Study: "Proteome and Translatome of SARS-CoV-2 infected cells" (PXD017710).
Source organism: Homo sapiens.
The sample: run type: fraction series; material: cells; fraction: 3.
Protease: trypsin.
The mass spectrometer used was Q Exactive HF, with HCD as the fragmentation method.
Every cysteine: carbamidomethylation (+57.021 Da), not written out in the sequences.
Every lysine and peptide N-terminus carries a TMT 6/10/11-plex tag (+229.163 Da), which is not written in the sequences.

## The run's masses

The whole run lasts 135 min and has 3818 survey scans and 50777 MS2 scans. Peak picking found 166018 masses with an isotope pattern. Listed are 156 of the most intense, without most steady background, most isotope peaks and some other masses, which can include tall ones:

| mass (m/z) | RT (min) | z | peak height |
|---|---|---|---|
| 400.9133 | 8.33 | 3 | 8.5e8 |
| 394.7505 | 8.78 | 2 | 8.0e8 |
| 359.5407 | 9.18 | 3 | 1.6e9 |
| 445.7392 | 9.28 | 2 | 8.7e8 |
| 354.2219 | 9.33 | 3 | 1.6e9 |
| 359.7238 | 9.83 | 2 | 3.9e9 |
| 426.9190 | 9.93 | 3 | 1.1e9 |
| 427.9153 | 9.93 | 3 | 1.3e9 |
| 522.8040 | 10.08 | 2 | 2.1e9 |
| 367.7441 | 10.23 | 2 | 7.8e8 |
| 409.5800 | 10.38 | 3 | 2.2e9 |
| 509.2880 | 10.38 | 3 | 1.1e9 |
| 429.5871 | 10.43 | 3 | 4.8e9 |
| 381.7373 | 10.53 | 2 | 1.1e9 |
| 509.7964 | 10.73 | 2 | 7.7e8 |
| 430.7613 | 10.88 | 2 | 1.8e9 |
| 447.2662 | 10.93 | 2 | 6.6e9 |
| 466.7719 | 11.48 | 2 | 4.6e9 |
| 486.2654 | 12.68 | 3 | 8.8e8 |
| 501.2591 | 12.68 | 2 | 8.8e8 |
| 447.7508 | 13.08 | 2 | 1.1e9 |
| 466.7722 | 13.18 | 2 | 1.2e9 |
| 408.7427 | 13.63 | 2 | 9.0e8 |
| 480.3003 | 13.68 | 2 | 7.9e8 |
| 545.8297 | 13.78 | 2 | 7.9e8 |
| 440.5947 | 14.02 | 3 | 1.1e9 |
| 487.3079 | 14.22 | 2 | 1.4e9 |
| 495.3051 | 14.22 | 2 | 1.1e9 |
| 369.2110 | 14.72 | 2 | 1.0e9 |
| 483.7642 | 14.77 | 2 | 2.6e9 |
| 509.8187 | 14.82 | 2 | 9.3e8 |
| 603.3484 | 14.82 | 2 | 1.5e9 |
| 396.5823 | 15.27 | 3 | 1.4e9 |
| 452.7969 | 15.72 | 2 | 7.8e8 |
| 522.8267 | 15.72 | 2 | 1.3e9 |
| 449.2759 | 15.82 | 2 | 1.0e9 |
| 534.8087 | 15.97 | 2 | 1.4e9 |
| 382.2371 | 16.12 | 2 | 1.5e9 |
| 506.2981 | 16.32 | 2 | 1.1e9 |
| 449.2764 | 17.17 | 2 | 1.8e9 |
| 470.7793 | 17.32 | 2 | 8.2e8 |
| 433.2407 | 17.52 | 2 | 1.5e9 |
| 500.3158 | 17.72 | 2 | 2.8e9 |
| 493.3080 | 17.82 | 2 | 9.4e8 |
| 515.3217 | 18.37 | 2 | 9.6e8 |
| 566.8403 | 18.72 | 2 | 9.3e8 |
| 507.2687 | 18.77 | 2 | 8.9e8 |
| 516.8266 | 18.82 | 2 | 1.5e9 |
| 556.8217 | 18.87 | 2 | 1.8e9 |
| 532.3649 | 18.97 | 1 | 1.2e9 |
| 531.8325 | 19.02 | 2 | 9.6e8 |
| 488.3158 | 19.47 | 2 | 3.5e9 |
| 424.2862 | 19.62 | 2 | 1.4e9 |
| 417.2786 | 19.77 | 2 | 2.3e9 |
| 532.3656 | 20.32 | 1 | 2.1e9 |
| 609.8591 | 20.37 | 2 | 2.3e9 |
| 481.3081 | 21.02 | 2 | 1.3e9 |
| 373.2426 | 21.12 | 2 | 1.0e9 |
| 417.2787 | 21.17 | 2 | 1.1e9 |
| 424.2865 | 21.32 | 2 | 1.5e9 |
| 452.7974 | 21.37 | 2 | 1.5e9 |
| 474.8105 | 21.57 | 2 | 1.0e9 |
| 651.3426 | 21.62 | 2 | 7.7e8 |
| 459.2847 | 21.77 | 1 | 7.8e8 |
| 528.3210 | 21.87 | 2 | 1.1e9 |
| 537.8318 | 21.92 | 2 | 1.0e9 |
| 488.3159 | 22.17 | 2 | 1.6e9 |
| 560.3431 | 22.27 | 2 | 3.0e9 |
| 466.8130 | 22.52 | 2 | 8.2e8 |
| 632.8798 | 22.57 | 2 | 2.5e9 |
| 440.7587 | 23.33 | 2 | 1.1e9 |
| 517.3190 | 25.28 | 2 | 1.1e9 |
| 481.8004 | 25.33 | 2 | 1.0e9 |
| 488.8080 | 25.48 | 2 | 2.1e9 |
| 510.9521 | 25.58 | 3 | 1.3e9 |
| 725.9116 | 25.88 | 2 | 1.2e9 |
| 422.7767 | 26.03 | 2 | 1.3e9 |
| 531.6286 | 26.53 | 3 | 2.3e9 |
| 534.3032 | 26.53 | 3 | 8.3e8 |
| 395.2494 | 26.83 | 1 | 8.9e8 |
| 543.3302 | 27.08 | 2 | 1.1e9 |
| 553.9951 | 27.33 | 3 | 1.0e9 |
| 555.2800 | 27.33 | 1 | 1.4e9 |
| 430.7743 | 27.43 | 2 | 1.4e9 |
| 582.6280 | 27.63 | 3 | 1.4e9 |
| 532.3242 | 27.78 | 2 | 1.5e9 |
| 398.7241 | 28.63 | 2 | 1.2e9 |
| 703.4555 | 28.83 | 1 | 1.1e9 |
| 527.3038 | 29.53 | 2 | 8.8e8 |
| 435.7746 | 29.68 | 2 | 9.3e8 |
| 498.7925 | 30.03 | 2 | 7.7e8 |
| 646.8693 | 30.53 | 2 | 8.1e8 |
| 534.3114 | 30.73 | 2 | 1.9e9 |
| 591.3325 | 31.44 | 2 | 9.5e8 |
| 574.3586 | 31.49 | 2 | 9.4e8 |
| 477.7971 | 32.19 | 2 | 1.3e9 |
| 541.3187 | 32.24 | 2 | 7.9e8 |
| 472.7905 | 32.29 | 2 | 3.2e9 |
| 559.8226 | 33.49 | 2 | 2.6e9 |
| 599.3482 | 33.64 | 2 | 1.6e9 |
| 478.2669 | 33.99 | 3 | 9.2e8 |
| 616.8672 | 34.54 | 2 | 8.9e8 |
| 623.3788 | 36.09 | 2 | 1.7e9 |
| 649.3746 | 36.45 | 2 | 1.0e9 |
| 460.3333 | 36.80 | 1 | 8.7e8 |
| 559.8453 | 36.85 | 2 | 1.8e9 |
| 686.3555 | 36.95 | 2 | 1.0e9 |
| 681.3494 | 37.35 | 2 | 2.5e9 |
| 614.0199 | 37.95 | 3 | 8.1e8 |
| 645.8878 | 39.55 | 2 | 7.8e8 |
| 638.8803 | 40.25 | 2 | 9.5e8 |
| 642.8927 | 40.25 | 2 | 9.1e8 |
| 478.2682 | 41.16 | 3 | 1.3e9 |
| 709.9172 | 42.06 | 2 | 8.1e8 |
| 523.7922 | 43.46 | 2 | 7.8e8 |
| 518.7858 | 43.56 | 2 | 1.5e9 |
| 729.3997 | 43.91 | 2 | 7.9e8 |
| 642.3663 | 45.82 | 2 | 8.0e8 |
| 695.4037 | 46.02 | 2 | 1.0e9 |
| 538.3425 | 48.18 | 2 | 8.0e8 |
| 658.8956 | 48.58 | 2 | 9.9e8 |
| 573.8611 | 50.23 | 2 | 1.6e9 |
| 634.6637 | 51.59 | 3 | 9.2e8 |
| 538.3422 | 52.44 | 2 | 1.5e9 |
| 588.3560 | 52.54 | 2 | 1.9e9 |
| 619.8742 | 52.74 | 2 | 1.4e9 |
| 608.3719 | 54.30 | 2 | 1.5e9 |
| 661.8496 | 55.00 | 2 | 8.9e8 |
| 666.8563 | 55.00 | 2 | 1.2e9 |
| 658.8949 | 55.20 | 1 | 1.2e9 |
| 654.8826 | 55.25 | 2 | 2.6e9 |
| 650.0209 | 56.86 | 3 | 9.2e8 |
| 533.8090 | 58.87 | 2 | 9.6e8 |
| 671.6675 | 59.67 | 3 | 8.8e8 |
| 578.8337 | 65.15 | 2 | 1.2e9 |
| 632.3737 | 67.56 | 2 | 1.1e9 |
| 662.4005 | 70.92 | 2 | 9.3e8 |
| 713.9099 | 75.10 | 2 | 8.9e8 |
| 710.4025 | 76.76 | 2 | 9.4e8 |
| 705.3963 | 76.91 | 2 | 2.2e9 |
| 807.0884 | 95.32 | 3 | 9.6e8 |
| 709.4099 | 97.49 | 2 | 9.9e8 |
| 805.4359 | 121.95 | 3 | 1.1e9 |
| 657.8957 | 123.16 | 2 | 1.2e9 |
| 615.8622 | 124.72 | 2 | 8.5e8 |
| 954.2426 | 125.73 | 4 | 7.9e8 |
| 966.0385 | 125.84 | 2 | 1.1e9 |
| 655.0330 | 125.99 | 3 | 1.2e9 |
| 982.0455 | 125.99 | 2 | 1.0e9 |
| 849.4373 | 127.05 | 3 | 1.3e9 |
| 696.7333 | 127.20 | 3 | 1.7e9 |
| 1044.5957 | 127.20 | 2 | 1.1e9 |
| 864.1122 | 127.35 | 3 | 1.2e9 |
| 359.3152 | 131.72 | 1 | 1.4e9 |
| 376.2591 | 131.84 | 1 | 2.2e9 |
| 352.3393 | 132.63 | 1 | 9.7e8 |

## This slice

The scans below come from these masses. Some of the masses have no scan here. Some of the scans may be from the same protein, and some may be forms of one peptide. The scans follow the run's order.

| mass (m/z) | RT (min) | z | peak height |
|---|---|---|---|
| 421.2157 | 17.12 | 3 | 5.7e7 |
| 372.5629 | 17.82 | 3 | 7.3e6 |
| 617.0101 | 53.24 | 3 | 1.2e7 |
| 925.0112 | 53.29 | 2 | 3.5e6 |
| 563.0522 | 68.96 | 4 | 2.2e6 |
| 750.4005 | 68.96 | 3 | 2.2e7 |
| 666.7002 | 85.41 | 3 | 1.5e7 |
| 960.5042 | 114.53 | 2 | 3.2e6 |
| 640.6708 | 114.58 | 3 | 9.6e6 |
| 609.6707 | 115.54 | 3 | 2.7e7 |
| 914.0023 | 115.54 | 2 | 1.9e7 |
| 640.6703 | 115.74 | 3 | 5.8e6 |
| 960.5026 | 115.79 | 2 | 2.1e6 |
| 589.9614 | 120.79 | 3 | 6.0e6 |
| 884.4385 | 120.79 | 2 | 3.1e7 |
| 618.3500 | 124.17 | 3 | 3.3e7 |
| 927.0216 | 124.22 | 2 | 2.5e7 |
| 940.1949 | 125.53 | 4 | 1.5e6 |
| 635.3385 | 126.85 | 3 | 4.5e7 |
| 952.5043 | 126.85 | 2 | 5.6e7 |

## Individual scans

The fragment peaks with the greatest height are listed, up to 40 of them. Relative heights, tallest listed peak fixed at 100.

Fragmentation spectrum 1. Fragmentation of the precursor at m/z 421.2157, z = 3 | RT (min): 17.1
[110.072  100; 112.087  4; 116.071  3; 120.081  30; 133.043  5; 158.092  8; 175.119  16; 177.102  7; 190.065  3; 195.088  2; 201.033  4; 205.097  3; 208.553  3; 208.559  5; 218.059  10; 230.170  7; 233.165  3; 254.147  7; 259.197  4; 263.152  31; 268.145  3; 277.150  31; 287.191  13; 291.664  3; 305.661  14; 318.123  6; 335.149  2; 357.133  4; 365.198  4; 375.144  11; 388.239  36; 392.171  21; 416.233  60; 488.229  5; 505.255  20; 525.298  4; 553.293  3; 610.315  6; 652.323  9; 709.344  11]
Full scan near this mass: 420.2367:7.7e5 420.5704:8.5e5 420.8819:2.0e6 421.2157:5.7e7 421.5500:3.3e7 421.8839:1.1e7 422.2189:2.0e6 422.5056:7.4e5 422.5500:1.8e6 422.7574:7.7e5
First choice: GEHGFIGCR (confidence 99%)
Source protein: Fascin (FSCN1, Q16658)
Fragment matches: immonium H at 110.07, immonium R-NH3 at 112.09, immonium F at 120.08, immonium C(cam) at 133.04, y(1)-NH3 at 158.09, y(1) at 175.12, internal-GF-CO at 177.10, internal-GC-CO at 190.07, internal-HG at 195.09, internal-GF at 205.10, internal-GC at 218.06, cleaved tag at 230.17, a(1) at 259.20, b(3)-H2O^2+ at 268.15, b(3)^2+ at 277.15, b(1) at 287.19, b(4)^2+ at 305.66, y(2)-NH3 at 318.12, y(2) at 335.15, y(3)-NH3 at 375.14, a(2) at 388.24, y(3) at 392.17, b(2) at 416.23, y(8)^2+ at 488.23, y(4) at 505.26, a(3) at 525.30, b(3) at 553.29, b(4) at 610.32, y(5) at 652.32, y(6) at 709.34

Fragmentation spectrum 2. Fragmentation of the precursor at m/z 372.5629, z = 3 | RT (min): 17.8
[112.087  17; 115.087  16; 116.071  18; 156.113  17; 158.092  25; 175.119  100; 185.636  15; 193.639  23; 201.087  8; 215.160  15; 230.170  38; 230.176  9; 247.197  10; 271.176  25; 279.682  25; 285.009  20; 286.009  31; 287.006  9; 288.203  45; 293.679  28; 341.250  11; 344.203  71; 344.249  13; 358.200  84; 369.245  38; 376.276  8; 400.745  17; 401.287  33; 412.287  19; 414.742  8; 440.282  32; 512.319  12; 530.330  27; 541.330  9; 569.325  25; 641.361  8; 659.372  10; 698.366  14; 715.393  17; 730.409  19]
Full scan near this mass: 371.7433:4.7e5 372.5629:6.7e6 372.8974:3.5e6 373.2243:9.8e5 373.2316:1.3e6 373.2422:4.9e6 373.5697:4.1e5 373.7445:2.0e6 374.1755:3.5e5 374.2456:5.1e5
First choice: RAEEILR (confidence 99%)
Source protein: Sorting nexin-15 (SNX15, Q9NRS6)
Fragment matches: immonium R-NH3 at 112.09, y(1)-NH3 at 158.09, y(1) at 175.12, b(1)^2+ at 193.64, internal-AE at 201.09, cleaved tag at 230.17, y(2)-NH3 at 271.18, y(2) at 288.20, b(3)^2+ at 293.68, b(4)^2+ at 358.20, y(3) at 401.29, b(5)^2+ at 414.74, b(2)-NH3 at 440.28, y(4)-H2O at 512.32, y(4) at 530.33, b(3)-NH3 at 569.33, y(5)-H2O at 641.36, y(5) at 659.37, b(4)-NH3 at 698.37, b(4) at 715.39, y(6) at 730.41

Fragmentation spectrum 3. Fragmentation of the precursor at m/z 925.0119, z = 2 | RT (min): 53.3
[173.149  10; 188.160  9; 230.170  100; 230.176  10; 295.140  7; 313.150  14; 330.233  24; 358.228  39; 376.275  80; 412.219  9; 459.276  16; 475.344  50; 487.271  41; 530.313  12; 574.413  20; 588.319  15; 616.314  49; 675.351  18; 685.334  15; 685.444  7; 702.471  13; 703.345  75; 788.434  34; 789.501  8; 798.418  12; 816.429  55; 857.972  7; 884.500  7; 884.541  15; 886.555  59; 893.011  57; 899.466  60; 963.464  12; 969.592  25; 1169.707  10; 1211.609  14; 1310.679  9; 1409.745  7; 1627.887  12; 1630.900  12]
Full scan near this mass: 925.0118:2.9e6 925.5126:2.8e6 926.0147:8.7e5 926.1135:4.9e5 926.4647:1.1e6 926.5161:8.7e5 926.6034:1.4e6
First choice: QEESLM[Oxidation]PSQVVK (confidence 99%)
Source protein: EH domain-containing protein 1 (EHD1, Q9H4M9)
Fragment matches: cleaved tag at 230.17, internal-PSQ-H2O at 295.14, internal-PSQ at 313.15, a(1) at 330.23, b(1) at 358.23, y(1) at 376.28, internal-PSQV at 412.22, a(2) at 459.28, y(2) at 475.34, b(2) at 487.27, y(3) at 574.41, a(3) at 588.32, b(3) at 616.31, a(4) at 675.35, b(4)-H2O at 685.33, y(4)-NH3 at 685.44, y(4) at 702.47, b(4) at 703.35, a(5) at 788.43, y(5) at 789.50, b(5)-H2O at 798.42, b(5) at 816.43, y(6) at 886.56, prec-CH4SO^2+ at 893.01, b(6)-CH4SO at 899.47, b(6) at 963.46, y(7)-CH4SO at 969.59, y(9)-CH4SO at 1169.71, b(9)-CH4SO at 1211.61, b(10)-CH4SO at 1310.68, b(11)-CH4SO at 1409.75

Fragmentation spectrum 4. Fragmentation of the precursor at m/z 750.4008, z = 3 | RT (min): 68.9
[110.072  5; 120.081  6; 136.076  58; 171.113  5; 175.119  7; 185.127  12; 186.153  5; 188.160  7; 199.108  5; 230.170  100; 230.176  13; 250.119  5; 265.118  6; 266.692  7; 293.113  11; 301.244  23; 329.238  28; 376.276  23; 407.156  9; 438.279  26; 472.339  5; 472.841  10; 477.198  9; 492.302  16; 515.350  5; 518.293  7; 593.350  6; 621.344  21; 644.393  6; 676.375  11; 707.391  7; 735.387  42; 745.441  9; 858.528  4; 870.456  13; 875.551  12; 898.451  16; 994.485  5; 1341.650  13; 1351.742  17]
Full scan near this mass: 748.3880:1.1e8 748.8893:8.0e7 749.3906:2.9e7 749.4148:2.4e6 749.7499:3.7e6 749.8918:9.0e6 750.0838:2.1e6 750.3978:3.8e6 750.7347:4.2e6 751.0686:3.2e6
First choice: VYENYPTYDLTERK (confidence 99%)
Source protein: Protein DEK (DEK, P35659)
Fragment matches: immonium Y at 136.08, internal-PT-CO at 171.11, internal-PT at 199.11, cleaved tag at 230.17, internal-TY at 265.12, y(2)^2+ at 266.69, internal-YE at 293.11, a(1) at 301.24, b(1) at 329.24, y(1) at 376.28, internal-YEN at 407.16, y(5)^2+ at 438.28, internal-PTYD at 477.20, b(2) at 492.30, y(2)-NH3 at 515.35, a(3) at 593.35, b(3) at 621.34, y(3)-NH3 at 644.39, y(9)^2+ at 676.38, a(4) at 707.39, b(4) at 735.39, y(4)-NH3 at 745.44, y(5)-NH3 at 858.53, a(5) at 870.46, y(5) at 875.55, b(5) at 898.45, y(9) at 1351.74

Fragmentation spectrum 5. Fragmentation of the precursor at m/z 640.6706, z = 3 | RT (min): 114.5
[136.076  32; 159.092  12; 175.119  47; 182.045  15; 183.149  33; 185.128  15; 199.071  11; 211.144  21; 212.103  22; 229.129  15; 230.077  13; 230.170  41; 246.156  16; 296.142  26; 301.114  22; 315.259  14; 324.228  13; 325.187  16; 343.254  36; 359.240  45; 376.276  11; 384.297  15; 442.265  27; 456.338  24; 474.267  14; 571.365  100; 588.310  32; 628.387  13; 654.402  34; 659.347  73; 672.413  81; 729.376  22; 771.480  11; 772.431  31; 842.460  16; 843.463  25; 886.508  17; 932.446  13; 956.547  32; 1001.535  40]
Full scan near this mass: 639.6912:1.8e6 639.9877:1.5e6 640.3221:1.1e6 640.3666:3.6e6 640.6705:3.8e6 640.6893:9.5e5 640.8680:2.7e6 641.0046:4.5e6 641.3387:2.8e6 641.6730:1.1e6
First choice: LLDTVDDM[Oxidation]LANDIAR (confidence 99%)
Source protein: EH domain-containing protein 1 (EHD1, Q9H4M9)
Fragment matches: y(1) at 175.12, internal-LA at 185.13, y(2)-NH3 at 229.13, internal-ND at 230.08, cleaved tag at 230.17, y(2) at 246.16, internal-AND at 301.11, a(1) at 315.26, b(1) at 343.25, y(3) at 359.24, b(2) at 456.34, y(4) at 474.27, b(3) at 571.37, y(5) at 588.31, b(4)-H2O at 654.40, y(6) at 659.35, b(4) at 672.41, b(5) at 771.48, y(7) at 772.43, b(6) at 886.51, b(7) at 1001.54

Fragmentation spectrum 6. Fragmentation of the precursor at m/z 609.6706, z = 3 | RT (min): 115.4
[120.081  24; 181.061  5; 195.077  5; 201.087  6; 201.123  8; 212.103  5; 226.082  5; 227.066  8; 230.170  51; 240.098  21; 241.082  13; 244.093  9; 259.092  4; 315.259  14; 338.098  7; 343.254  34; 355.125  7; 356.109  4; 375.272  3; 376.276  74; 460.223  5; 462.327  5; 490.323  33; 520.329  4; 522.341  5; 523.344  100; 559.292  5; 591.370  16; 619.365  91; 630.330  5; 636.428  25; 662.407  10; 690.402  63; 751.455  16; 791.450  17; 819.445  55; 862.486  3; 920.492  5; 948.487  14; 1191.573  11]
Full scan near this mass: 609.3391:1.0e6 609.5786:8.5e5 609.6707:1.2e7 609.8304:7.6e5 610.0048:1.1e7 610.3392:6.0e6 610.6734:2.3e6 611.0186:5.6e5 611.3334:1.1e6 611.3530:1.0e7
First choice: LFEAEEQDLFK (confidence 99%)
Source protein: EH domain-containing protein 1 (EHD1, Q9H4M9)
Fragment matches: immonium F at 120.08, internal-EA at 201.09, cleaved tag at 230.17, internal-EE-H2O at 241.08, internal-QD at 244.09, internal-EE at 259.09, a(1) at 315.26, b(1) at 343.25, y(1) at 376.28, a(2) at 462.33, b(2) at 490.32, y(2) at 523.34, a(3) at 591.37, b(3) at 619.37, y(3) at 636.43, a(4) at 662.41, b(4) at 690.40, y(4) at 751.46, a(5) at 791.45, b(5) at 819.45, y(5)-NH3 at 862.49, a(6) at 920.49, b(6) at 948.49, b(8) at 1191.57

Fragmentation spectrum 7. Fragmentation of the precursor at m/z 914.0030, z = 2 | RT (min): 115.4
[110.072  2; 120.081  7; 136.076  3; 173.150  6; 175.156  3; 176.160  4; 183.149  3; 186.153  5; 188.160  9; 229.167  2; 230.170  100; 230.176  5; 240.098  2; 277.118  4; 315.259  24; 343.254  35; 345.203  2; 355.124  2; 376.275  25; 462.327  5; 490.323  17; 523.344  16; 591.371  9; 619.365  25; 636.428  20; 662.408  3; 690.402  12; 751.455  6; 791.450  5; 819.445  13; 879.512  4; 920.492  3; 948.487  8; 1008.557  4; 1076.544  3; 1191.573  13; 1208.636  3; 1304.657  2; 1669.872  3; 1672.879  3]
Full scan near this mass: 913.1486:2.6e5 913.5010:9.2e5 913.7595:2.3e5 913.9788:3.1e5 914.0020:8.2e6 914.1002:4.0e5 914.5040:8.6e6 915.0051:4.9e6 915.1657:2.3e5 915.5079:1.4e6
Same neutral mass as scan 6, in a different charge state and at about the same time. Shared peaks include scan 6's b(4), b(5), b(6), b(8), y(1), y(2), y(3) and y(4).
First choice: LFEAEEQDLFK (confidence 99%)
Source protein: EH domain-containing protein 1 (EHD1, Q9H4M9)
Fragment matches: immonium F at 120.08, cleaved tag at 230.17, internal-FE at 277.12, a(1) at 315.26, b(1) at 343.25, y(1) at 376.28, a(2) at 462.33, b(2) at 490.32, y(2) at 523.34, a(3) at 591.37, b(3) at 619.37, y(3) at 636.43, a(4) at 662.41, b(4) at 690.40, y(4) at 751.46, a(5) at 791.45, b(5) at 819.45, y(5) at 879.51, a(6) at 920.49, b(6) at 948.49, y(6) at 1008.56, b(7) at 1076.54, b(8) at 1191.57, y(8) at 1208.64, b(9) at 1304.66

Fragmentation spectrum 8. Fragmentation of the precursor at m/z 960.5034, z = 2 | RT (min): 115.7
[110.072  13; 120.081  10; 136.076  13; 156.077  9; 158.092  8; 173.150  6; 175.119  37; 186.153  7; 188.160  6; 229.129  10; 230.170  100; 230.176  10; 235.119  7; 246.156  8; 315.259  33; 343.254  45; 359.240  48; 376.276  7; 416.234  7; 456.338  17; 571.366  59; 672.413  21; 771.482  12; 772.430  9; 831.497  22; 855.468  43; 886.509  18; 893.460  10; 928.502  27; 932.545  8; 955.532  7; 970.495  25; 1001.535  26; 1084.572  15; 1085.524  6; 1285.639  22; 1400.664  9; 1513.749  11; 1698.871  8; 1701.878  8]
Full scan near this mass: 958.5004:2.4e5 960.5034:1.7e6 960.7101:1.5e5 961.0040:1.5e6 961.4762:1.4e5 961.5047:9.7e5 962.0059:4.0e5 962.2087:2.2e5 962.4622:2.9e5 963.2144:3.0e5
The same neutral mass as scan 5, in a different charge state. Shared peaks include scan 5's b(4), b(5), b(6), b(7), y(1), y(2), y(3) and y(7).
First choice: LLDTVDDM[Oxidation]LANDIAR (confidence 99%)
Source protein: EH domain-containing protein 1 (EHD1, Q9H4M9)
Fragment matches: y(1)-NH3 at 158.09, y(1) at 175.12, y(2)-NH3 at 229.13, cleaved tag at 230.17, y(2) at 246.16, a(1) at 315.26, b(1) at 343.25, y(3) at 359.24, b(2) at 456.34, b(3) at 571.37, b(4) at 672.41, b(5) at 771.48, y(7) at 772.43, y(8)-CH4SO at 855.47, b(6) at 886.51, prec-CH4SO^2+ at 928.50, y(9)-CH4SO at 970.50, b(7) at 1001.54, b(8)-CH4SO at 1084.57, y(10)-CH4SO at 1085.52, y(12)-CH4SO at 1285.64, y(13)-CH4SO at 1400.66, y(14)-CH4SO at 1513.75

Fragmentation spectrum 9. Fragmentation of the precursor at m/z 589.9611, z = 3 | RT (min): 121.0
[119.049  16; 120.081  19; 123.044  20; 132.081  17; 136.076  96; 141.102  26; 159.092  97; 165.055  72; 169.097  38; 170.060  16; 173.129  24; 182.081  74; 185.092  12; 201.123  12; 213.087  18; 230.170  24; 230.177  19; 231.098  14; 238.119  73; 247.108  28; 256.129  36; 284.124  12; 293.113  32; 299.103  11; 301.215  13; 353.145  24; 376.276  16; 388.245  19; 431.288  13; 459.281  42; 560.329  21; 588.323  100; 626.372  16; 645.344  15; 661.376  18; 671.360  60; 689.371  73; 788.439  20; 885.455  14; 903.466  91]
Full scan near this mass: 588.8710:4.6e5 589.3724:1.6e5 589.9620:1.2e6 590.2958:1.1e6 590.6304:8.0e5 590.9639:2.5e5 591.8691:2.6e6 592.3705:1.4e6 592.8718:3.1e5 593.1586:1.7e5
First choice: ASAETVDPASLWEY (confidence 99%)
Source protein: Fascin (FSCN1, Q16658)
Fragment matches: immonium Y at 136.08, internal-PA-CO at 141.10, immonium W at 159.09, internal-PA at 169.10, internal-TV-CO at 173.13, y(1) at 182.08, internal-DP-CO at 185.09, internal-TV at 201.12, internal-DP at 213.09, cleaved tag at 230.17, internal-ET at 231.10, internal-PAS-H2O at 238.12, internal-PAS at 256.13, internal-DPA at 284.12, y(2)-H2O at 293.11, b(2) at 388.25, a(3) at 431.29, b(3) at 459.28, a(4) at 560.33, b(4) at 588.32, a(5) at 661.38, b(5)-H2O at 671.36, b(5) at 689.37, b(6) at 788.44, b(7)-H2O at 885.46, b(7) at 903.47

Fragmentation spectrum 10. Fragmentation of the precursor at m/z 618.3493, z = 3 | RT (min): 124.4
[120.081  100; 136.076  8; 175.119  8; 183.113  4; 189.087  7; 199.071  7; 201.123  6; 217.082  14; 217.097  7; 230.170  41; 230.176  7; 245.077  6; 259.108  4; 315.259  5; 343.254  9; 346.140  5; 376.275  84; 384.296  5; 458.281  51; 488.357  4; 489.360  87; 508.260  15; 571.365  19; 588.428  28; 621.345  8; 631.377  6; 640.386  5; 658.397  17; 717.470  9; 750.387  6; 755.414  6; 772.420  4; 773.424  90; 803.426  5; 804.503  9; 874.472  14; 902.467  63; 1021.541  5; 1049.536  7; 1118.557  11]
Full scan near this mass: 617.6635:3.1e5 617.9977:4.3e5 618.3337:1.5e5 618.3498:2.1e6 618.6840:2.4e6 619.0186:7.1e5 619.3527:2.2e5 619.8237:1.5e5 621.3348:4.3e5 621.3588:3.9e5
First choice: LDISDEFSEVIK (confidence 99%)
Source protein: EH domain-containing protein 1 (EHD1, Q9H4M9) (or a close relative)
Fragment matches: immonium F at 120.08, internal-IS-H2O at 183.11, internal-SE-CO at 189.09, internal-SE-H2O at 199.07, internal-IS at 201.12, internal-SE at 217.08, cleaved tag at 230.17, internal-DE at 245.08, a(1) at 315.26, b(1) at 343.25, y(1) at 376.28, b(2) at 458.28, y(2) at 489.36, b(3) at 571.37, y(3) at 588.43, b(4)-H2O at 640.39, b(4) at 658.40, y(4) at 717.47, b(5)-H2O at 755.41, b(5) at 773.42, y(5) at 804.50, a(6) at 874.47, b(6) at 902.47, a(7) at 1021.54, b(7) at 1049.54, b(8)-H2O at 1118.56

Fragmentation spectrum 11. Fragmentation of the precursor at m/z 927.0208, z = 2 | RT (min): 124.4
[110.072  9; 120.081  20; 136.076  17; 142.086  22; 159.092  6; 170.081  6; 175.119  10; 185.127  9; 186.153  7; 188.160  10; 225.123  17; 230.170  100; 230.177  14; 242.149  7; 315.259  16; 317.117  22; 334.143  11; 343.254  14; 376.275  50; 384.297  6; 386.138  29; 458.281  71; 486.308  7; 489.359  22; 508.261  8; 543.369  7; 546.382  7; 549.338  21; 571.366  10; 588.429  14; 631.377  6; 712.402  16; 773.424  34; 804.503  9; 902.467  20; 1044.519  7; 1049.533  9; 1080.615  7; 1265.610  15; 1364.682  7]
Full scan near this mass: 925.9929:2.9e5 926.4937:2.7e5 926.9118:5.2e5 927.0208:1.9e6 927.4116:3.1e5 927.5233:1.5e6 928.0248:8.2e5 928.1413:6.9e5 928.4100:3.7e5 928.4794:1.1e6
The same neutral mass as scan 10, in a different charge state and at about the same time. The peaks in common include that scan's b(3), b(5), b(6), b(7), y(1), y(2), y(3) and y(5).
First choice: LDISDEFSEVIK (confidence 99%)
Source protein: EH domain-containing protein 1 (EHD1, Q9H4M9) (or a close relative)
Fragment matches: immonium F at 120.08, cleaved tag at 230.17, a(1) at 315.26, b(1) at 343.25, y(1) at 376.28, b(2) at 458.28, y(2) at 489.36, a(3) at 543.37, b(3) at 571.37, y(3) at 588.43, b(5) at 773.42, y(5) at 804.50, b(6) at 902.47, b(7) at 1049.53, y(7) at 1080.62, b(9) at 1265.61, b(10) at 1364.68

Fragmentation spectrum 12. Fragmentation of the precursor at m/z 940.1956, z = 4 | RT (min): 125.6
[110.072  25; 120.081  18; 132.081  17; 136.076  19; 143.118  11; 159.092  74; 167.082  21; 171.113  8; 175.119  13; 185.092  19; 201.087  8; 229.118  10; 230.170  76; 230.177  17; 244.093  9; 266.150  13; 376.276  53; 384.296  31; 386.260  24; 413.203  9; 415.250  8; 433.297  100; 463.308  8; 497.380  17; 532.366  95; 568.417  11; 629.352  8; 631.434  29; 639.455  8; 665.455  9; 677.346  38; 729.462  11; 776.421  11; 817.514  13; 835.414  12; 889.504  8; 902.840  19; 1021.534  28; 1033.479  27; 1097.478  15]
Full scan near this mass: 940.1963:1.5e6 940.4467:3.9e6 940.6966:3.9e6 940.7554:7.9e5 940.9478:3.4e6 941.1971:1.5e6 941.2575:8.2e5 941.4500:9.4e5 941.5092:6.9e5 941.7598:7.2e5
First choice: GGAFDGTM[Oxidation]N[Deamidated]GPFGHGYGEGAGEGIDDVEWVVGK (confidence 85%)
Source protein: EH domain-containing protein 1 (EHD1, Q9H4M9)
Fragment matches: immonium H at 110.07, immonium F at 120.08, immonium Y at 136.08, internal-GI-CO at 143.12, immonium W at 159.09, internal-GI at 171.11, internal-ID at 229.12, cleaved tag at 230.17, internal-GEG at 244.09, y(1) at 376.28, b(3) at 415.25, y(2) at 433.30, y(3) at 532.37, y(4) at 631.43, b(5) at 677.35, y(5) at 817.51, b(7) at 835.41, b(9)-CH4SO at 1033.48, b(9) at 1097.48

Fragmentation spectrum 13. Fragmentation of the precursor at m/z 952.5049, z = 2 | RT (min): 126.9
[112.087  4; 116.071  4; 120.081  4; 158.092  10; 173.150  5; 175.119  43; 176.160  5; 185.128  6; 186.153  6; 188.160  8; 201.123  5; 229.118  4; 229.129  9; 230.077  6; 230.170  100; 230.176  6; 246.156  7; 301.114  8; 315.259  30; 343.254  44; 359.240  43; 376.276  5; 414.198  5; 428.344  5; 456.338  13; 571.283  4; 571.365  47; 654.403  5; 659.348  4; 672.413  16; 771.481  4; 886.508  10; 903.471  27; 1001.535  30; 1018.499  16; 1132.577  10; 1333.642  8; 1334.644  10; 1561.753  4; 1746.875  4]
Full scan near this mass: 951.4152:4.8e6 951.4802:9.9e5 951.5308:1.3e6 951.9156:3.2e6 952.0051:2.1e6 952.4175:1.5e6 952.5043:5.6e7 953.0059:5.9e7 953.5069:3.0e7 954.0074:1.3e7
Relative to scan 5, this peptide measures about 15.99 Da lighter. Shared peaks include scan 5's b(4), b(5), b(6), b(7), y(1), y(2), y(3) and y(6).
First choice: LLDTVDDMLANDIAR (confidence 99%)
Source protein: EH domain-containing protein 1 (EHD1, Q9H4M9)
Fragment matches: immonium R-NH3 at 112.09, y(1)-NH3 at 158.09, y(1) at 175.12, internal-LA at 185.13, internal-TV at 201.12, internal-LD at 229.12, y(2)-NH3 at 229.13, internal-ND at 230.08, cleaved tag at 230.17, y(2) at 246.16, internal-AND at 301.11, a(1) at 315.26, b(1) at 343.25, y(3) at 359.24, internal-LAND at 414.20, a(2) at 428.34, b(2) at 456.34, y(5)-NH3 at 571.28, b(3) at 571.37, b(4)-H2O at 654.40, y(6) at 659.35, b(4) at 672.41, b(5) at 771.48, b(6) at 886.51, y(8) at 903.47, b(7) at 1001.54, y(9) at 1018.50, b(8) at 1132.58, y(12) at 1333.64, y(12) iso1 at 1334.64, y(14) at 1561.75

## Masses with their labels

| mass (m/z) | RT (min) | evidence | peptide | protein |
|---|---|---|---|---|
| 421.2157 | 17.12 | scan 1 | GEHGFIGCR | FSCN1 |
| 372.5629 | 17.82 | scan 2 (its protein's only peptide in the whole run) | RAEEILR | SNX15 (rests on one peptide) |
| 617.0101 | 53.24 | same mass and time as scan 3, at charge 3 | QEESLM[Oxidation]PSQVVK | EHD1 |
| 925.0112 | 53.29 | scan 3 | QEESLM[Oxidation]PSQVVK | EHD1 |
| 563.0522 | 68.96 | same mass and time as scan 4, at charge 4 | VYENYPTYDLTERK | DEK |
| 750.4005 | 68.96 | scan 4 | VYENYPTYDLTERK | DEK |
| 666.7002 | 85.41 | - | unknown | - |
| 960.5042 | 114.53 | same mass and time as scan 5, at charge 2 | LLDTVDDM[Oxidation]LANDIAR | EHD1 |
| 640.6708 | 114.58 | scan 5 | LLDTVDDM[Oxidation]LANDIAR | EHD1 |
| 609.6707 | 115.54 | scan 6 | LFEAEEQDLFK | EHD1 |
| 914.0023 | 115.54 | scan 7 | LFEAEEQDLFK | EHD1 |
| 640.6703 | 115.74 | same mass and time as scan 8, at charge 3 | LLDTVDDM[Oxidation]LANDIAR | EHD1 |
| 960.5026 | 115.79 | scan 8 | LLDTVDDM[Oxidation]LANDIAR | EHD1 |
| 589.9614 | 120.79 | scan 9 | ASAETVDPASLWEY | FSCN1 |
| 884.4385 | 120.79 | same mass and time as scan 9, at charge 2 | ASAETVDPASLWEY | FSCN1 |
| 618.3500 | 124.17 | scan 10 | LDISDEFSEVIK | EHD1 (or a close relative) |
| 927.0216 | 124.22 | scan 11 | LDISDEFSEVIK | EHD1 (or a close relative) |
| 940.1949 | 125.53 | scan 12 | GGAFDGTM[Oxidation]N[Deamidated]GPFGHGYGEGAGEGIDDVEWVVGK | EHD1 |
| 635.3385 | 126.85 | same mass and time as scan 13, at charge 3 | LLDTVDDMLANDIAR | EHD1 |
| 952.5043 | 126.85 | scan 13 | LLDTVDDMLANDIAR | EHD1 |

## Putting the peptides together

- Scans 1 and 9: 2 peptides of Fascin (FSCN1, Q16658). These scans cover residues 390-398 and 480-493 of its 493 residues.
- Scans 3, 5, 6, 7, 8, 10, 11, 12 and 13: 5 peptides of EH domain-containing protein 1 (EHD1, Q9H4M9). These scans cover residues 194-205, 270-280, 378-392 and 399-443 of its 534 residues. 1 of the peptides could also come from a close relative.